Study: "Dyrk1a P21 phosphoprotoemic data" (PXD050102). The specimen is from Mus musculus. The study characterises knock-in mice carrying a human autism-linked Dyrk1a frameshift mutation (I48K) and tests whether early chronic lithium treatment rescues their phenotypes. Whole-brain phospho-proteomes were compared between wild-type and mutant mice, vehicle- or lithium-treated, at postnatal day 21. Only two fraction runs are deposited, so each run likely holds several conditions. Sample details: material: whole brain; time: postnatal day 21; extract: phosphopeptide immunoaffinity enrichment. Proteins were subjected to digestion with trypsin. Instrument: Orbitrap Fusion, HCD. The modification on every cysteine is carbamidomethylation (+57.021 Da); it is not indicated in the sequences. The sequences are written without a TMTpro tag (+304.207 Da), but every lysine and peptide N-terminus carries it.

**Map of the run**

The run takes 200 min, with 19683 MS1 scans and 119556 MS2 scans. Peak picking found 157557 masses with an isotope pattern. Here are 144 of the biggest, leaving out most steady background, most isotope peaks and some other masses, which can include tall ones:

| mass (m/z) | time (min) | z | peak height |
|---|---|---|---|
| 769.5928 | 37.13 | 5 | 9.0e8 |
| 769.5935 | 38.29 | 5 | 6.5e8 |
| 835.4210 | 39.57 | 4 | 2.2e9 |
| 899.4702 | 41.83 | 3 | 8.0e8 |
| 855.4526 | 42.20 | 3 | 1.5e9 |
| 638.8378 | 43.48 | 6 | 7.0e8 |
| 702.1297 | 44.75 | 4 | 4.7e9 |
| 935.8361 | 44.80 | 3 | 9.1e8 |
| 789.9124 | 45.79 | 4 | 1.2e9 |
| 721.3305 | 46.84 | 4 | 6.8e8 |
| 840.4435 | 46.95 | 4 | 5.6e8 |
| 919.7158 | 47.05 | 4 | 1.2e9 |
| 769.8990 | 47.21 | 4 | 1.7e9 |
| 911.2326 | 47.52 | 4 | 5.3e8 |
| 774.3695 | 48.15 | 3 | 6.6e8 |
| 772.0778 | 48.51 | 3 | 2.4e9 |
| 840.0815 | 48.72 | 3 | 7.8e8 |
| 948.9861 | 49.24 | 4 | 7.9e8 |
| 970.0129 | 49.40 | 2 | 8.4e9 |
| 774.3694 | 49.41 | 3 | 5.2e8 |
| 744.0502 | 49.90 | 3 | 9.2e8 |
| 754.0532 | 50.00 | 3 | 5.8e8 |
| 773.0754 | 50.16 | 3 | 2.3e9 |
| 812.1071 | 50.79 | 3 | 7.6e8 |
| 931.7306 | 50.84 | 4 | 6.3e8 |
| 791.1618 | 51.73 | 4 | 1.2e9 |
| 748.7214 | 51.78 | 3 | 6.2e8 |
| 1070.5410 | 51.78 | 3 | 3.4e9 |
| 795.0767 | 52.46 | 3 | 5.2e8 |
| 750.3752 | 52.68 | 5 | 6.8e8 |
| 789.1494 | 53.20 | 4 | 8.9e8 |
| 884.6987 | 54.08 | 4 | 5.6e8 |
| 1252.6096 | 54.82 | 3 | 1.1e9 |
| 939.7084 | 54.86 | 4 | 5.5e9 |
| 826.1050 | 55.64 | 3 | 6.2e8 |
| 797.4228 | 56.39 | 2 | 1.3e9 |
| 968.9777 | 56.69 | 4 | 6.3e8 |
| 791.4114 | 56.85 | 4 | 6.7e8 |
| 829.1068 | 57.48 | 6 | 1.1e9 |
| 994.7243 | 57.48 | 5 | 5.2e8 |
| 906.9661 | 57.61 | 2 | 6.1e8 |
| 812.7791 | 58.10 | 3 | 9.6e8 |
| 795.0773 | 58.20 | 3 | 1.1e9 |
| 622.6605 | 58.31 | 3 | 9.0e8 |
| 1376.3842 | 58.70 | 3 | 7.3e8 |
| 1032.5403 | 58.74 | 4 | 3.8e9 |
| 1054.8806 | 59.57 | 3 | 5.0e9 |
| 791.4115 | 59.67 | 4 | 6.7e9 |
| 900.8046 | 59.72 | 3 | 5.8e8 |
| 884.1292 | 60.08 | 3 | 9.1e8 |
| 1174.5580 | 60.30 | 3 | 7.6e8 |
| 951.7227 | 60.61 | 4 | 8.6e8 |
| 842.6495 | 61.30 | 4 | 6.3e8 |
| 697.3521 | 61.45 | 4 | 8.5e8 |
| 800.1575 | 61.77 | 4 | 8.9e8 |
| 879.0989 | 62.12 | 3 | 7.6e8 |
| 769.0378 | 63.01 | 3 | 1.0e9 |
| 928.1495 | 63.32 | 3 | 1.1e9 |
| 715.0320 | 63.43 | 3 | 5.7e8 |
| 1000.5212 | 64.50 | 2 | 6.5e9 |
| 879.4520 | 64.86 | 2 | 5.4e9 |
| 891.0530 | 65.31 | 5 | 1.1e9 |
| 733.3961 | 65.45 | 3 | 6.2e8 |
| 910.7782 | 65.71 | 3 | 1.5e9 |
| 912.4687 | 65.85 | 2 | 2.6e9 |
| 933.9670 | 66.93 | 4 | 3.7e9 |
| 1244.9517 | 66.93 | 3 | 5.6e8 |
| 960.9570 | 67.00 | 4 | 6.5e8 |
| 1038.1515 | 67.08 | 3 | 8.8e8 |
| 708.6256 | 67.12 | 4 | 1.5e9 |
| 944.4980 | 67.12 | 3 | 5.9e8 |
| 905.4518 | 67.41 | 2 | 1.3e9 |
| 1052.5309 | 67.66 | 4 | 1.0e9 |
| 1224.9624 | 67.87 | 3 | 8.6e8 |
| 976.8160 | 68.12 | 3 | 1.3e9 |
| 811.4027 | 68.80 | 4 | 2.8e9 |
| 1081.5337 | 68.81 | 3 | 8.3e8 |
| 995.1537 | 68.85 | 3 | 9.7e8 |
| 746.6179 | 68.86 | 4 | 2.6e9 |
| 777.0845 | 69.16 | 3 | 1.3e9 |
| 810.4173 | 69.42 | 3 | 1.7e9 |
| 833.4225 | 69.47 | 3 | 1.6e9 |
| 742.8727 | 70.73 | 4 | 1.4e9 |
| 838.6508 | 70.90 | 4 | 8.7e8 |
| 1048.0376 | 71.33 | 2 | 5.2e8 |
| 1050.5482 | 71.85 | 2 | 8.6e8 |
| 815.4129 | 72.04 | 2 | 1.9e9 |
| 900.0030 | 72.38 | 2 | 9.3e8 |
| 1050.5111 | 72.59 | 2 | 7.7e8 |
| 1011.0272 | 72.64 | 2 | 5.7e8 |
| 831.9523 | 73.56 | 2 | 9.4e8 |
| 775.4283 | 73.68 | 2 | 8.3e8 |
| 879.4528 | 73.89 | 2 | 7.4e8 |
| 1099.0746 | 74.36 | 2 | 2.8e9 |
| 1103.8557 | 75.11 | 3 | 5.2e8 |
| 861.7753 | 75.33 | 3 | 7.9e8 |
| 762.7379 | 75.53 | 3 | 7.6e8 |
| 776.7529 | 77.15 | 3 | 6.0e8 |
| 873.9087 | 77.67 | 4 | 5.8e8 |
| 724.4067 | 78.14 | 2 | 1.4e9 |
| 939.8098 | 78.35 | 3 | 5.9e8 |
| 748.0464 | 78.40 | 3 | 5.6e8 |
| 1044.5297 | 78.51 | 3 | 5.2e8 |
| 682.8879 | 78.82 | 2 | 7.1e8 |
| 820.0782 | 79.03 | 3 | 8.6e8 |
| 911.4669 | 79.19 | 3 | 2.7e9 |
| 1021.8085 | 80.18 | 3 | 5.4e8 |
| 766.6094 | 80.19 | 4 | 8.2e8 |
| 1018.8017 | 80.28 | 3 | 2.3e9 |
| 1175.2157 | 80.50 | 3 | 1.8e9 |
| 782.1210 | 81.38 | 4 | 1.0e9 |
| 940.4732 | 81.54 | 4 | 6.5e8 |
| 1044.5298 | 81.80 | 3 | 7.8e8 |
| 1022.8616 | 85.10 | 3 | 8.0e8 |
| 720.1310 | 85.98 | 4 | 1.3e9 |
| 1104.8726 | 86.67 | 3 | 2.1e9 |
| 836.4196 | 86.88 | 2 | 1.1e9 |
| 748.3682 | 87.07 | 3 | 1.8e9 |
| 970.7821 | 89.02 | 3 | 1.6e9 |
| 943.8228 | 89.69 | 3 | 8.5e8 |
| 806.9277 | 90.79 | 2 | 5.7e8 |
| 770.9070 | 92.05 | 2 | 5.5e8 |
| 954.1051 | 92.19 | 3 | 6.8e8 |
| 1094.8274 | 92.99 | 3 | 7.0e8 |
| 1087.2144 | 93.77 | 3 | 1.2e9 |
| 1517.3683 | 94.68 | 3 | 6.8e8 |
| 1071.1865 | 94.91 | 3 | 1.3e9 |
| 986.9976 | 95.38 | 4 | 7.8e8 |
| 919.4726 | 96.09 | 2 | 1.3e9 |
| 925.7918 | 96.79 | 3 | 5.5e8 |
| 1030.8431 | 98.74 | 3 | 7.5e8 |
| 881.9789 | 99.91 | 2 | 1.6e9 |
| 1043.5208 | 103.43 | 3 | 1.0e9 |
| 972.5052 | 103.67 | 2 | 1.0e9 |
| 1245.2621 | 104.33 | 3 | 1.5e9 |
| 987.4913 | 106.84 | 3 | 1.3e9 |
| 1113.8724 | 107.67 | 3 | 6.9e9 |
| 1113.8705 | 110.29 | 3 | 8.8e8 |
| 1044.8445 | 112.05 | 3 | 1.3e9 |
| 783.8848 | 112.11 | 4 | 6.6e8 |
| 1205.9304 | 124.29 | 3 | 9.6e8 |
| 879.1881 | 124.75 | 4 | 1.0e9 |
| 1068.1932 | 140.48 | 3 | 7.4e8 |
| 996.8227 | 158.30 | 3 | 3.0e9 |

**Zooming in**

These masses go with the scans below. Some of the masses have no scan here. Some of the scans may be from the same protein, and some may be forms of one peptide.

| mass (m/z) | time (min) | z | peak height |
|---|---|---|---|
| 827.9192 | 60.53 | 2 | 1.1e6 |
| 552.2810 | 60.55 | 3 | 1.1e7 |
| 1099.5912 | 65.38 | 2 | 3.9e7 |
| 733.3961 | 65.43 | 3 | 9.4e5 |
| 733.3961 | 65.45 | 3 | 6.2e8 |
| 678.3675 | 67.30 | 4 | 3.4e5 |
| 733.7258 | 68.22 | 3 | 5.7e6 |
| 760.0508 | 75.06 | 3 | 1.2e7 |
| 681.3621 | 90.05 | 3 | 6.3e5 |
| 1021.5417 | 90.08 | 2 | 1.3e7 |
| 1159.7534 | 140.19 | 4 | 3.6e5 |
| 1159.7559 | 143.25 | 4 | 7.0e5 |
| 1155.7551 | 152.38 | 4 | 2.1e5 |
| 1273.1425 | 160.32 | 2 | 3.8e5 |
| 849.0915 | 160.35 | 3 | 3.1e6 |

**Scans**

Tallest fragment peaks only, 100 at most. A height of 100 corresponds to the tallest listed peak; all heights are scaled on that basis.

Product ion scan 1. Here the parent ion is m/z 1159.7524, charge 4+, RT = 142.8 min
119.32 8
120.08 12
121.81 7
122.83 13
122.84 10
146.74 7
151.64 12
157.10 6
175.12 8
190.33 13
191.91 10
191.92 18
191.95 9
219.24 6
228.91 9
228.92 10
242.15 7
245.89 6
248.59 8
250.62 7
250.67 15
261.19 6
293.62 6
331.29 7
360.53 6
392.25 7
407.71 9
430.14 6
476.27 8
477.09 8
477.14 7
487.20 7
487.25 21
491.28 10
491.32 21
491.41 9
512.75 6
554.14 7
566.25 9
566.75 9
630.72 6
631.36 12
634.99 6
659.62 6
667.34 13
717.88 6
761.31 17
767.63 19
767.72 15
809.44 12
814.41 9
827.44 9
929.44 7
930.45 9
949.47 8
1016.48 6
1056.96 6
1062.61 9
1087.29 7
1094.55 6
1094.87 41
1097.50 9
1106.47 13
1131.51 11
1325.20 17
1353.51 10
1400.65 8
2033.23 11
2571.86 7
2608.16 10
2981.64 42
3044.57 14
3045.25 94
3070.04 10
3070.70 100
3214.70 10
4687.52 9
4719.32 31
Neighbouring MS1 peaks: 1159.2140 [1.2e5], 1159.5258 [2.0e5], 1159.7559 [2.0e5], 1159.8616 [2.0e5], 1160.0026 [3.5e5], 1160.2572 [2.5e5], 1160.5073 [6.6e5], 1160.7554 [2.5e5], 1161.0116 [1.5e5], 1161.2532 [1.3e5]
Call: SM[Oxidation]QFDDSIGVLQANS[Phospho]QGFT[Phospho]PPGMDRSSPDNS[Phospho]PVHGMLR
Reliability: 0.35
Competing matches: SM[Oxidation]QFDDSIGVLQANS[Phospho]QGFT[Phospho]PPGMDRSS[Phospho]PDNSPVHGMLR, probability 0.15; SM[Oxidation]QFDDSIGVLQANSQGFT[Phospho]PPGMDRSS[Phospho]PDNS[Phospho]PVHGMLR, probability 0.10; SM[Oxidation]QFDDSIGVLQANSQGFTPPGMDRS[Phospho]S[Phospho]PDNS[Phospho]PVHGMLR, probability 0.05; another sequence or form, probability 0.35
From: Calcium-activated potassium channel subunit alpha-1 (Kcnma1, Q08460), if the peptide is right
Marked peaks for the first candidate:
175.12 → y(1)
476.27 → y(4)
809.44 → y(7)
392.25 → b(1)
667.34 → b(3)
814.41 → b(4)
929.44 → b(5)
1131.51 → b(7)
1400.65 → b(10)
1016.48 → y(19)-H3PO4++
1056.96 → y(19)-NH3++
120.08 → imm(F)

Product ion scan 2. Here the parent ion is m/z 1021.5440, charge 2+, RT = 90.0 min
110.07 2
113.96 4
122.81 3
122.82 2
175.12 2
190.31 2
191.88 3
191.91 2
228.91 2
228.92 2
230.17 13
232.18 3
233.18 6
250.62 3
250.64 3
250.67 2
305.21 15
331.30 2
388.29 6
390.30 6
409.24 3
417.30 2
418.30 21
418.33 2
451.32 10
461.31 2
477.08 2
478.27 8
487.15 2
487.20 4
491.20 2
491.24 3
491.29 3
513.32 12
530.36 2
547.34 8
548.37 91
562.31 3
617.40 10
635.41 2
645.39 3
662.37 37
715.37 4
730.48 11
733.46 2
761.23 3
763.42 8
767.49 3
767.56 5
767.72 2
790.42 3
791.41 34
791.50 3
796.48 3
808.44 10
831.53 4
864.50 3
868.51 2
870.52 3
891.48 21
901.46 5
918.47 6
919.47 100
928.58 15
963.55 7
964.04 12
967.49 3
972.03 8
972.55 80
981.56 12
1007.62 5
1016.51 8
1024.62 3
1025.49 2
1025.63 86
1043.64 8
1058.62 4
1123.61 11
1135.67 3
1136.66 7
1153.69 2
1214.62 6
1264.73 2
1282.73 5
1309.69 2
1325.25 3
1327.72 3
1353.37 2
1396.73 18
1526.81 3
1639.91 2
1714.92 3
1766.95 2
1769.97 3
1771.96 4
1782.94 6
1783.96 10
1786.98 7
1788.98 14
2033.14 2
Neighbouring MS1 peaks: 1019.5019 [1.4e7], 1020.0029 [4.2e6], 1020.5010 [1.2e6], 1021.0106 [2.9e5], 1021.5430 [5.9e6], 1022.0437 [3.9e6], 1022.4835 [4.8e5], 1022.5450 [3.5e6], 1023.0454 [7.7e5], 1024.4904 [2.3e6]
Call: LEDEQPPTLS[Phospho]PK
Reliability: 0.99
From: Calcium-activated potassium channel subunit alpha-1 (Kcnma1, Q08460)
Marked peaks:
451.32 → y(1)
548.37 → y(2)
715.37 → y(3)
1123.61 → y(7)
562.31 → y(7)++
418.30 → b(1)
662.37 → b(3)
791.41 → b(4)
919.47 → b(5)
1016.51 → b(6)
1214.62 → b(8)
530.36 → y(2)-H2O
617.40 → y(3)-H3PO4
730.48 → y(4)-H3PO4
831.53 → y(5)-H3PO4
928.58 → y(6)-H3PO4
1025.63 → y(7)-H3PO4
513.32 → y(7)-H3PO4++
1153.69 → y(8)-H3PO4
1282.73 → y(9)-H3PO4
1526.81 → y(11)-H3PO4
901.46 → b(5)-H2O
1309.69 → b(9)-H2O
1396.73 → b(10)-H3PO4
390.30 → a(1)
763.42 → a(4)
891.48 → a(5)
972.55 → p-H3PO4++
409.24 → int(PPTL)
305.21 → intact tag

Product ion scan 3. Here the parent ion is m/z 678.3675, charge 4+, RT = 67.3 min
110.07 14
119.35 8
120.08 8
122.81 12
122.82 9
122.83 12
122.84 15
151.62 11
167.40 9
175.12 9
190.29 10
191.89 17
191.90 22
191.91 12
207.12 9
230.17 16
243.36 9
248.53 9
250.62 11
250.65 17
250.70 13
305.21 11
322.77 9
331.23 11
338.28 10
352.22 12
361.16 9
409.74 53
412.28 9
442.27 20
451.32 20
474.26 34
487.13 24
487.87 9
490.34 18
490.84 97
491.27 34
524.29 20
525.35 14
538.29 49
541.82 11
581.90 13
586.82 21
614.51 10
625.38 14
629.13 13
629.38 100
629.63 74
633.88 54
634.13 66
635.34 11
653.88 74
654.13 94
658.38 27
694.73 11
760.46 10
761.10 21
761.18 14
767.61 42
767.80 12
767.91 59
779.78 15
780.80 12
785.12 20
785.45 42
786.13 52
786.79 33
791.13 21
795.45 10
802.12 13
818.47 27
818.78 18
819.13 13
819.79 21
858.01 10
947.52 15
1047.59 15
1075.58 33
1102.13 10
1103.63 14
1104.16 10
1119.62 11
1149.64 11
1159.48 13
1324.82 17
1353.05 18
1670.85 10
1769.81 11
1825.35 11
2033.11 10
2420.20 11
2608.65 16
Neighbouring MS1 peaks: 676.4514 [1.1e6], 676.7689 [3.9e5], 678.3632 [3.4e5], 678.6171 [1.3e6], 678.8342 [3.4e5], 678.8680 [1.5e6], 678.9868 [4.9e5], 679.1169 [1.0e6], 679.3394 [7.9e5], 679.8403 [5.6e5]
Call: RLEDEQPPT[Phospho]LS[Phospho]PKK
Reliability: 0.99
From: Calcium-activated potassium channel subunit alpha-1 (Kcnma1, Q08460)
Marked peaks:
451.32 → y(1)
490.84 → y(3)++
352.22 → b(3)++
818.47 → b(4)
409.74 → b(4)++
947.52 → b(5)
474.26 → b(5)++
1075.58 → b(6)
538.29 → b(6)++
586.82 → b(7)++
635.34 → b(8)++
525.35 → y(4)-H3PO4++
581.90 → y(5)-H3PO4++
653.88 → p-H3PO4++++
305.21 → intact tag
654.13 → p-H3PO4++++ isotope

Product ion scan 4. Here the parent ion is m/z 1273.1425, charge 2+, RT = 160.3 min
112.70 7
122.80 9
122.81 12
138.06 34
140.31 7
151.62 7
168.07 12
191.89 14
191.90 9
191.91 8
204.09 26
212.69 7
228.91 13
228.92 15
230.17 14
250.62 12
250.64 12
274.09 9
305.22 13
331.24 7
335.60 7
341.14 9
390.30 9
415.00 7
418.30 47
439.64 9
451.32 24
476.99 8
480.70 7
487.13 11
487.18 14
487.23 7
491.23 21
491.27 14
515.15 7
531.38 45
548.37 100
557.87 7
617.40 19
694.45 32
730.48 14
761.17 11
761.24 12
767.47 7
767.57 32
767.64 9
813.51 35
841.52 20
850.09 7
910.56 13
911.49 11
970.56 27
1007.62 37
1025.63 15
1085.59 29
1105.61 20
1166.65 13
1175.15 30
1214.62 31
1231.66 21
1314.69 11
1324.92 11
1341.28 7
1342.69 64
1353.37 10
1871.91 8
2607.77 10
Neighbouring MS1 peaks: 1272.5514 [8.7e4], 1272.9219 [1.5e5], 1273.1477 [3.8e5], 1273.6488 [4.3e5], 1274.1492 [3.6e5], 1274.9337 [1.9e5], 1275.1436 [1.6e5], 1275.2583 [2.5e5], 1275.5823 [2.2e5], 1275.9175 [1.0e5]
Call: LIYFEDEQPPT[Phospho]LS[Phospho]PK
Reliability: 0.90
From: a variant or close relative of Calcium-activated potassium channel subunit alpha-1 (Kcnma1, Q08460)
Marked peaks:
451.32 → y(1)
548.37 → y(2)
418.30 → b(1)
531.38 → b(2)
694.45 → b(3)
841.52 → b(4)
970.56 → b(5)
1085.59 → b(6)
1214.62 → b(7)
1342.69 → b(8)
617.40 → y(3)-H3PO4
730.48 → y(4)-H3PO4
911.49 → y(5)-H3PO4
1105.61 → y(7)-H3PO4
390.30 → a(1)
1314.69 → a(8)
305.22 → intact tag

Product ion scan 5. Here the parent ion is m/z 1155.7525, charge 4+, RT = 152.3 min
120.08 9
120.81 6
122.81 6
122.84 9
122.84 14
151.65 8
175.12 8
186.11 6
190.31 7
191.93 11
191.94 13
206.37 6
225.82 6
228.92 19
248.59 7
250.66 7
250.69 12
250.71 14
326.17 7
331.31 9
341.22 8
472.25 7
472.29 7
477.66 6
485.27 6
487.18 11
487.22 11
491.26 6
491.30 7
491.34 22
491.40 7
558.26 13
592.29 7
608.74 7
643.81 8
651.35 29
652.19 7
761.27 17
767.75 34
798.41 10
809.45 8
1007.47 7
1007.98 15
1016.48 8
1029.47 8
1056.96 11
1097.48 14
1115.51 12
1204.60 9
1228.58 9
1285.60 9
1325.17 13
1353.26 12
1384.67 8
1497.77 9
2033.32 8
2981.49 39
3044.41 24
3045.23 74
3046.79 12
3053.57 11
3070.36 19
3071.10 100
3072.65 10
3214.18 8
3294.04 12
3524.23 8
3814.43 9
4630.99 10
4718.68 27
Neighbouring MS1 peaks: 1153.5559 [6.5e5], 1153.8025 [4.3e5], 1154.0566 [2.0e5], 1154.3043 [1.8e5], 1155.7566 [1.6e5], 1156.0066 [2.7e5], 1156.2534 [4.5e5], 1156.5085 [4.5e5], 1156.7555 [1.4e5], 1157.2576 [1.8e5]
Call: SMQFDDSIGVLQANS[Phospho]QGFT[Phospho]PPGMDRSSPDNS[Phospho]PVHGMLR
Reliability: 0.55
Competing matches: SMQFDDSIGVLQANSQGFT[Phospho]PPGMDRSS[Phospho]PDNS[Phospho]PVHGMLR, probability 0.10; SMQFDDSIGVLQANSQGFTPPGMDRS[Phospho]S[Phospho]PDNS[Phospho]PVHGMLR, probability 0.05; SMQFDDSIGVLQANS[Phospho]QGFTPPGMDRSS[Phospho]PDNS[Phospho]PVHGMLR, probability 0.05; another sequence or form, probability 0.25
From: Calcium-activated potassium channel subunit alpha-1 (Kcnma1, Q08460), if the peptide is right
Marked peaks for the first candidate:
175.12 → y(1)
809.45 → y(7)
651.35 → b(3)
798.41 → b(4)
1115.51 → b(7)
1228.58 → b(8)
1285.60 → b(9)
1384.67 → b(10)
1497.77 → b(11)
1204.60 → y(11)-H3PO4
1016.48 → y(19)-H3PO4++
1056.96 → y(19)-NH3++
1097.48 → b(7)-H2O
120.08 → imm(F)

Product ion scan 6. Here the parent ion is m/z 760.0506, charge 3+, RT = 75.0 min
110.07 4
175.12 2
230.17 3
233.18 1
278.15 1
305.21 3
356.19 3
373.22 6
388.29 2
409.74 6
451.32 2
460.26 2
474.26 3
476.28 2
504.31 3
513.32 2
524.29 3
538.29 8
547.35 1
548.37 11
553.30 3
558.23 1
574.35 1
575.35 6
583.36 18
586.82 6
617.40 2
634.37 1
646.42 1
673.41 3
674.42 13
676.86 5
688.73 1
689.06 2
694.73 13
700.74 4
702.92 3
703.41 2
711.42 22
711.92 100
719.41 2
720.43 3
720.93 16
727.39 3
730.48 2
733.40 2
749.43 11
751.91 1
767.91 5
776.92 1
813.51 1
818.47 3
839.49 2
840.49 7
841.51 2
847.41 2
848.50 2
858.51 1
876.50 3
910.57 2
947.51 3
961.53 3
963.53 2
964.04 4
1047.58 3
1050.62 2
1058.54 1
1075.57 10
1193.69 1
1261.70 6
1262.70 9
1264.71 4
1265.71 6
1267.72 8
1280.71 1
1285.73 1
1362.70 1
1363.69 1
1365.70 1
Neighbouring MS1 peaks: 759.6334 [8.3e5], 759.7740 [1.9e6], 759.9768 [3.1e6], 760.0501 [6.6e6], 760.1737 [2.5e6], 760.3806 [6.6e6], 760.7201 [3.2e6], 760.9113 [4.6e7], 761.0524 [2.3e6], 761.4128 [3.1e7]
Compared with scan 3, this peptide measures about 432.31 Da lighter. The peaks in common include scan 3's b(4), b(4)++, b(5), b(5)++, b(6), b(6)++, b(7)++ and y(1).
Call: RLEDEQPPT[Phospho]LS[Phospho]PK
Reliability: 0.99
From: Calcium-activated potassium channel subunit alpha-1 (Kcnma1, Q08460)
Marked peaks:
451.32 → y(1)
548.37 → y(2)
818.47 → b(4)
409.74 → b(4)++
947.51 → b(5)
474.26 → b(5)++
1075.57 → b(6)
538.29 → b(6)++
586.82 → b(7)++
617.40 → y(3)-H3PO4
730.48 → y(4)-H3PO4
553.30 → y(7)-H3PO4++
1362.70 → y(9)-H3PO4
1058.54 → b(6)-NH3
676.86 → b(9)-H3PO4++
733.40 → b(10)-H3PO4++
1047.58 → a(6)
727.39 → p-H3PO4+++
305.21 → intact tag

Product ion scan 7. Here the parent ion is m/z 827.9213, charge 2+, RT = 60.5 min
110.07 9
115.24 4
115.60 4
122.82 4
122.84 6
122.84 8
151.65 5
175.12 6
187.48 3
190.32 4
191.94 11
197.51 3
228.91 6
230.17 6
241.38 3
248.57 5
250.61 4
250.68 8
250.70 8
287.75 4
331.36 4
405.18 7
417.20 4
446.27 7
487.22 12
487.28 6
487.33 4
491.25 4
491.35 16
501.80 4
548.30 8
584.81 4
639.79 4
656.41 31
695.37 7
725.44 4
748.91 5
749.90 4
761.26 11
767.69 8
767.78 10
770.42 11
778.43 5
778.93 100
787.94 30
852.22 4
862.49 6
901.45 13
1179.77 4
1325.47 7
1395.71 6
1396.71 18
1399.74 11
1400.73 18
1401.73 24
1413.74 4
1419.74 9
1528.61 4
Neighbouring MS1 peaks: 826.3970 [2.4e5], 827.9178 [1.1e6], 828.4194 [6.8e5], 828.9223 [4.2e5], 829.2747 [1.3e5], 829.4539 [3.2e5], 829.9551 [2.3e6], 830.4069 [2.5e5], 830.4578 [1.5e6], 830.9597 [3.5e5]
Call: NEFHS[Phospho]PIGLTR
Reliability: 0.99
From: Myocyte-specific enhancer factor 2C (Mef2c, Q8CFN5)
Marked peaks:
175.12 → y(1)
446.27 → y(4)
656.41 → y(6)
548.30 → b(2)
695.37 → b(3)
725.44 → y(7)-H3PO4
862.49 → y(8)-H3PO4
901.45 → b(5)-H3PO4
584.81 → b(8)-H3PO4++
778.93 → p-H3PO4++
110.07 → imm(H)

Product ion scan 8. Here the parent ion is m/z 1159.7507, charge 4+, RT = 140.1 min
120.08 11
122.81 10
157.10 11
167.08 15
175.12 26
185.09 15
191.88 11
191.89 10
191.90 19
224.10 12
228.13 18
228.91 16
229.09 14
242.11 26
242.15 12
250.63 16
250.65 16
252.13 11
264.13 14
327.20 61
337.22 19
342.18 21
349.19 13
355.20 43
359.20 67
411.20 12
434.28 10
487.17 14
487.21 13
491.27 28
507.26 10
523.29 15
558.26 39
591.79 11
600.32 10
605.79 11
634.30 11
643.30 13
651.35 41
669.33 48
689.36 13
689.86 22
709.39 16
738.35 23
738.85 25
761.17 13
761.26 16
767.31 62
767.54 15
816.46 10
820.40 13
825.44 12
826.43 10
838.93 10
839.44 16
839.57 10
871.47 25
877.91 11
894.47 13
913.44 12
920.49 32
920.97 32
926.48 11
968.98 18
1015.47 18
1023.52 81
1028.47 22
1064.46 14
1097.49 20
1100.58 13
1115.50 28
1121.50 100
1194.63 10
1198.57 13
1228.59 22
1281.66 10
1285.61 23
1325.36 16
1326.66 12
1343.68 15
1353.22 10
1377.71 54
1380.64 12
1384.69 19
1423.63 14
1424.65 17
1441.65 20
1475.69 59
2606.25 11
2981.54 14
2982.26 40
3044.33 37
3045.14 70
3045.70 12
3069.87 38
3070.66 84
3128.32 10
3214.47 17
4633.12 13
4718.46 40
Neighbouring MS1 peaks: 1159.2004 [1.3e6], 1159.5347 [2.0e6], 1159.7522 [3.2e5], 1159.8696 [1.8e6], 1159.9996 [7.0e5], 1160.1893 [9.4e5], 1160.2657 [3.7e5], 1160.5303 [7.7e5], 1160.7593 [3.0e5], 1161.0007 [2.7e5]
Call: SMQFDDSIGVLQANSQGFT[Phospho]PPGMDRSS[Phospho]PDNS[Phospho]PVHGM[Oxidation]LR
Reliability: 0.35
Competing matches: SMQFDDSIGVLQANSQGFT[Phospho]PPGMDRS[Phospho]SPDNS[Phospho]PVHGM[Oxidation]LR, probability 0.20; SMQFDDSIGVLQANS[Phospho]QGFTPPGMDRSS[Phospho]PDNS[Phospho]PVHGM[Oxidation]LR, probability 0.15; SMQFDDSIGVLQANS[Phospho]QGFTPPGMDRS[Phospho]SPDNS[Phospho]PVHGM[Oxidation]LR, probability 0.10; another sequence or form, probability 0.20
From: Calcium-activated potassium channel subunit alpha-1 (Kcnma1, Q08460)
Marked peaks for the first candidate:
175.12 → y(1)
825.44 → y(7)
523.29 → b(2)
651.35 → b(3)
913.44 → b(5)
1028.47 → b(6)
1115.50 → b(7)
1228.59 → b(8)
1285.61 → b(9)
1384.69 → b(10)
894.47 → y(8)-H3PO4
1064.46 → y(19)-H3PO4++
1097.49 → b(7)-H2O
120.08 → imm(F)

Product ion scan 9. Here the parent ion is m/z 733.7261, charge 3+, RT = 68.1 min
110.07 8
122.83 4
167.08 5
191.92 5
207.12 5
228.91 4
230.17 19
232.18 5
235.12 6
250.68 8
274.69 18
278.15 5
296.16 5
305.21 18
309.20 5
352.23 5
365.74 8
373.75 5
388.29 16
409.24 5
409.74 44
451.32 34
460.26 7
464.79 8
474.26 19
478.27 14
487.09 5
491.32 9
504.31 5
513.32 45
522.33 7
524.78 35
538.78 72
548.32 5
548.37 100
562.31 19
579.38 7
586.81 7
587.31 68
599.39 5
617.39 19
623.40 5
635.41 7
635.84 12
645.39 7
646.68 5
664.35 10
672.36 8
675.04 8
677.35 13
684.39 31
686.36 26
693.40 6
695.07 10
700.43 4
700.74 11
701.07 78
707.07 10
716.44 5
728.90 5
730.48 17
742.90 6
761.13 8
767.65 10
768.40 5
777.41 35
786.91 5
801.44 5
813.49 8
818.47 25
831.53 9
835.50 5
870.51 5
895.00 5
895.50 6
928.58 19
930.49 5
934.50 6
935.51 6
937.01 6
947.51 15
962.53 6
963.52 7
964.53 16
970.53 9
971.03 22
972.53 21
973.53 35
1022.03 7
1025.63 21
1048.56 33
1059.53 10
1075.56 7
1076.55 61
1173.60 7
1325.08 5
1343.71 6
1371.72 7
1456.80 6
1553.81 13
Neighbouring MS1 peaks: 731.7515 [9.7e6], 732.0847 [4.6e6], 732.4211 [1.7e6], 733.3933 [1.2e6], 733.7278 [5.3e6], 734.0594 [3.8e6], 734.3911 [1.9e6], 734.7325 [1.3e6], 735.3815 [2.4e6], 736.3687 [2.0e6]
Compared with scan 6, the neutral mass is about 78.97 Da lighter. Shared peaks include that scan's b(4), b(4)++, b(5), b(5)++, y(1) and y(2).
Call: RLEDEQ[Deamidated]PPT[Phospho]LSPK
Reliability: 0.90
From: Calcium-activated potassium channel subunit alpha-1 (Kcnma1, Q08460)
Marked peaks:
451.32 → y(1)
548.37 → y(2)
274.69 → y(2)++
635.41 → y(3)
562.31 → y(7)++
352.23 → b(3)++
818.47 → b(4)
409.74 → b(4)++
947.51 → b(5)
474.26 → b(5)++
1076.55 → b(6)
538.78 → b(6)++
1173.60 → b(7)
587.31 → b(7)++
635.84 → b(8)++
617.39 → y(3)-H2O
309.20 → y(3)-H2O++
730.48 → y(4)-H2O
365.74 → y(4)-H2O++
831.53 → y(5)-H3PO4
928.58 → y(6)-H3PO4
464.79 → y(6)-H3PO4++
1025.63 → y(7)-H3PO4
513.32 → y(7)-H3PO4++
801.44 → b(4)-NH3
930.49 → b(5)-NH3
1059.53 → b(6)-NH3
677.35 → b(9)-H3PO4++
1553.81 → b(11)-H3PO4
777.41 → b(11)-H3PO4++
1048.56 → a(6)
701.07 → p-H3PO4+++
305.21 → intact tag

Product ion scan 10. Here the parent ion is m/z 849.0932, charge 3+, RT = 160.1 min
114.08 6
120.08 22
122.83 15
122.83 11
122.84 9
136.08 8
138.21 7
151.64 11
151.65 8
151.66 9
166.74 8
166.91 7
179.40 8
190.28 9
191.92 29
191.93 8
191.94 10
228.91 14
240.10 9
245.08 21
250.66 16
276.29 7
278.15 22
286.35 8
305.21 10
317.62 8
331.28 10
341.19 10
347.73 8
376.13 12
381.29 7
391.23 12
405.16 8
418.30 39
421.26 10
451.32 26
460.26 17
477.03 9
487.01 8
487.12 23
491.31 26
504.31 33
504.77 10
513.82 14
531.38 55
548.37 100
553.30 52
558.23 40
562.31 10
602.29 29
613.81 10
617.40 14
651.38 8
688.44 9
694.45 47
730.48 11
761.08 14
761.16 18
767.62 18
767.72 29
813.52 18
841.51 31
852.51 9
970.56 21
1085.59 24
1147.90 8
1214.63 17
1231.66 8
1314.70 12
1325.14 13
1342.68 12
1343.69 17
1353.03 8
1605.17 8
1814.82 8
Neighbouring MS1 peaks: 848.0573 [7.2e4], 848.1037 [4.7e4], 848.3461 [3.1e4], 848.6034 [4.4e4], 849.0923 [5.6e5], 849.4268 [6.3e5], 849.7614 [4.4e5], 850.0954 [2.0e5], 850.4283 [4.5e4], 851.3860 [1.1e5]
The same neutral mass as scan 4, in a different charge state and at about the same time. The peaks in common include that scan's b(3), b(4), b(5), b(6), b(7), b(8), y(1) and y(2).
Call: LIYFEDEQPPT[Phospho]LS[Phospho]PK
Reliability: 0.99
From: a variant or close relative of Calcium-activated potassium channel subunit alpha-1 (Kcnma1, Q08460)
Marked peaks:
451.32 → y(1)
548.37 → y(2)
602.29 → y(7)++
418.30 → b(1)
531.38 → b(2)
694.45 → b(3)
841.51 → b(4)
970.56 → b(5)
1085.59 → b(6)
1214.63 → b(7)
1342.68 → b(8)
617.40 → y(3)-H3PO4
730.48 → y(4)-H3PO4
504.77 → y(6)-H3PO4++
553.30 → y(7)-H3PO4++
813.52 → a(4)
1314.70 → a(8)
245.08 → int(ED)
376.13 → int(PPT[Phospho])
120.08 → imm(F)
136.08 → imm(Y)
305.21 → intact tag
1343.69 → b(8) isotope

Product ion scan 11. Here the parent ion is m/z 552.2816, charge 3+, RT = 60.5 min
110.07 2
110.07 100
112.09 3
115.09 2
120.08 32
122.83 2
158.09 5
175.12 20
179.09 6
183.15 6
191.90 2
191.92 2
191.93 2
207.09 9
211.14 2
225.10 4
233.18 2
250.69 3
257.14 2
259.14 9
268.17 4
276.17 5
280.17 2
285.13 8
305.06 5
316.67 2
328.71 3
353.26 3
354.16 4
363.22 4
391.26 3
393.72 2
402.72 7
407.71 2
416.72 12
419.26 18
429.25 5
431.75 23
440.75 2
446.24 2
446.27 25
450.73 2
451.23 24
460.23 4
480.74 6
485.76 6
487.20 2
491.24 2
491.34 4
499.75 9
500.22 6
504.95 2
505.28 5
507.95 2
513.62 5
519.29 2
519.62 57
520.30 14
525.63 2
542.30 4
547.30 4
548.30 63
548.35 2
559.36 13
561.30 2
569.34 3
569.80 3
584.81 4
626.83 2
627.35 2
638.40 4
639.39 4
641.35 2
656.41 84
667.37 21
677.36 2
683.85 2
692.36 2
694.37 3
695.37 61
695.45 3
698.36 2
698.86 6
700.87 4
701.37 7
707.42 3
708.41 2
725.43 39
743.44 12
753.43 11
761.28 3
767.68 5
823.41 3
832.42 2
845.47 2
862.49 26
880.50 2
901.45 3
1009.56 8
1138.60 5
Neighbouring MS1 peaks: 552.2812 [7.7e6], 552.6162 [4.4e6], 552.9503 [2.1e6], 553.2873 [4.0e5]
Same neutral mass as scan 7, at another charge and at about the same time. Recurring here: that scan's b(2), b(3), y(1), y(4) and y(6).
Call: NEFHS[Phospho]PIGLTR
Reliability: 0.99
From: Myocyte-specific enhancer factor 2C (Mef2c, Q8CFN5)
Marked peaks:
175.12 → y(1)
276.17 → y(2)
446.27 → y(4)
559.36 → y(5)
656.41 → y(6)
328.71 → y(6)++
823.41 → y(7)
480.74 → y(8)++
419.26 → b(1)
548.30 → b(2)
695.37 → b(3)
832.42 → b(4)
416.72 → b(4)++
500.22 → b(5)++
158.09 → y(1)-NH3
259.14 → y(2)-NH3
429.25 → y(4)-NH3
638.40 → y(6)-H2O
725.43 → y(7)-H3PO4
363.22 → y(7)-H3PO4++
862.49 → y(8)-H3PO4
431.75 → y(8)-H3PO4++
1009.56 → y(9)-H3PO4
505.28 → y(9)-H3PO4++
1138.60 → y(10)-H3PO4
569.80 → y(10)-H3PO4++
677.36 → b(3)-H2O
407.71 → b(4)-H2O++
901.45 → b(5)-H3PO4
451.23 → b(5)-H3PO4++
499.75 → b(6)-H3PO4++
584.81 → b(8)-H3PO4++
641.35 → b(9)-H3PO4++
391.26 → a(1)
520.30 → a(2)
667.37 → a(3)
519.62 → p-H3PO4+++
183.15 → int(PI-CO)
211.14 → int(PI)
257.14 → int(FH-CO)
268.17 → int(PIG)
285.13 → int(FH)
305.06 → int(HS[Phospho])
110.07 → imm(H)
112.09 → imm(R-NH3)
120.08 → imm(F)

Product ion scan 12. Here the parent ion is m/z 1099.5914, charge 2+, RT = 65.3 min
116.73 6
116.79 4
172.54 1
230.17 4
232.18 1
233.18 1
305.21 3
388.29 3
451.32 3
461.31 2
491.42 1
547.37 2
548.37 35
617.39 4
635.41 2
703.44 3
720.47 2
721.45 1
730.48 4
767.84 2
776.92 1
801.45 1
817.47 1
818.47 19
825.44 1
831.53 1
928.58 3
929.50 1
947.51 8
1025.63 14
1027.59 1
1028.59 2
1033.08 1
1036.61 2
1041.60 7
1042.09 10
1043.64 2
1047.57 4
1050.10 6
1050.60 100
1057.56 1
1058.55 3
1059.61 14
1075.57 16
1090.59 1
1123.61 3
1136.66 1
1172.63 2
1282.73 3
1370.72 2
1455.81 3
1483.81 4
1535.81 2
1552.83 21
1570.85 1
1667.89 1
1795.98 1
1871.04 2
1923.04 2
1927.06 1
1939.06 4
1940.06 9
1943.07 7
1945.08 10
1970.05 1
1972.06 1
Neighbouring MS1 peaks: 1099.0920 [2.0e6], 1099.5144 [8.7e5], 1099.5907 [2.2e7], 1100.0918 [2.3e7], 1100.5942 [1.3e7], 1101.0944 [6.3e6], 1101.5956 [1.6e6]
Relative to scan 6, the neutral mass is about 79.96 Da lighter. Recurring here: scan 6's b(4), b(5), b(6), y(1) and y(2).
Call: RLEDEQPPTLS[Phospho]PK
Reliability: 0.99
From: Calcium-activated potassium channel subunit alpha-1 (Kcnma1, Q08460)
Marked peaks:
451.32 → y(1)
548.37 → y(2)
929.50 → y(5)
1123.61 → y(7)
461.31 → b(1)
703.44 → b(3)
818.47 → b(4)
947.51 → b(5)
1075.57 → b(6)
1172.63 → b(7)
1370.72 → b(9)
1483.81 → b(10)
617.39 → y(3)-H3PO4
730.48 → y(4)-H3PO4
831.53 → y(5)-H3PO4
928.58 → y(6)-H3PO4
1025.63 → y(7)-H3PO4
1282.73 → y(9)-H3PO4
801.45 → b(4)-NH3
1057.56 → b(6)-H2O
1058.55 → b(6)-NH3
1552.83 → b(11)-H3PO4
776.92 → b(11)-H3PO4++
825.44 → b(12)-H3PO4++
1047.57 → a(6)
1455.81 → a(10)
1050.60 → p-H3PO4++
1090.59 → p-H2O++
305.21 → intact tag

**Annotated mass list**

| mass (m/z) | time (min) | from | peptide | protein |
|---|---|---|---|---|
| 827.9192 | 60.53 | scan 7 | NEFHS[Phospho]PIGLTR | Mef2c |
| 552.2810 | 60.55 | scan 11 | NEFHS[Phospho]PIGLTR | Mef2c |
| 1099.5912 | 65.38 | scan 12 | RLEDEQPPTLS[Phospho]PK | Kcnma1 |
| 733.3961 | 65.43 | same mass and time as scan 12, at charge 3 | RLEDEQPPTLS[Phospho]PK | Kcnma1 |
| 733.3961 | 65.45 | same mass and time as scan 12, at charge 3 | RLEDEQPPTLS[Phospho]PK | Kcnma1 |
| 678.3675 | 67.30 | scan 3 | RLEDEQPPT[Phospho]LS[Phospho]PKK | Kcnma1 |
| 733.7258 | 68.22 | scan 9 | RLEDEQ[Deamidated]PPT[Phospho]LSPK | Kcnma1 |
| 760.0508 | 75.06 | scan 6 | RLEDEQPPT[Phospho]LS[Phospho]PK | Kcnma1 |
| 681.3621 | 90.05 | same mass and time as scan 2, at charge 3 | LEDEQPPTLS[Phospho]PK | Kcnma1 |
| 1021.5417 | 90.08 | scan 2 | LEDEQPPTLS[Phospho]PK | Kcnma1 |
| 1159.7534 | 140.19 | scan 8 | SMQFDDSIGVLQANSQGFT[Phospho]PPGMDRSS[Phospho]PDNS[Phospho]PVHGM[Oxidation]LR (site uncertain) | Kcnma1 |
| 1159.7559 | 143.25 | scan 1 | SM[Oxidation]QFDDSIGVLQANS[Phospho]QGFT[Phospho]PPGMDRSSPDNS[Phospho]PVHGMLR (only a guess) | Kcnma1, if the peptide is right |
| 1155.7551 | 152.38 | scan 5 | SMQFDDSIGVLQANS[Phospho]QGFT[Phospho]PPGMDRSSPDNS[Phospho]PVHGMLR (uncertain) | Kcnma1, if the peptide is right |
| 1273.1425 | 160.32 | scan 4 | LIYFEDEQPPT[Phospho]LS[Phospho]PK | a variant or close relative of Kcnma1 |
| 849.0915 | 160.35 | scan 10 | LIYFEDEQPPT[Phospho]LS[Phospho]PK | a variant or close relative of Kcnma1 |

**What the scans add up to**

- Scans 2, 3, 4, 6, 8, 9, 10 and 12: 5 peptides of Calcium-activated potassium channel subunit alpha-1 (Kcnma1, Q08460) or of its close relatives. Scans 1 and 5 may belong here too.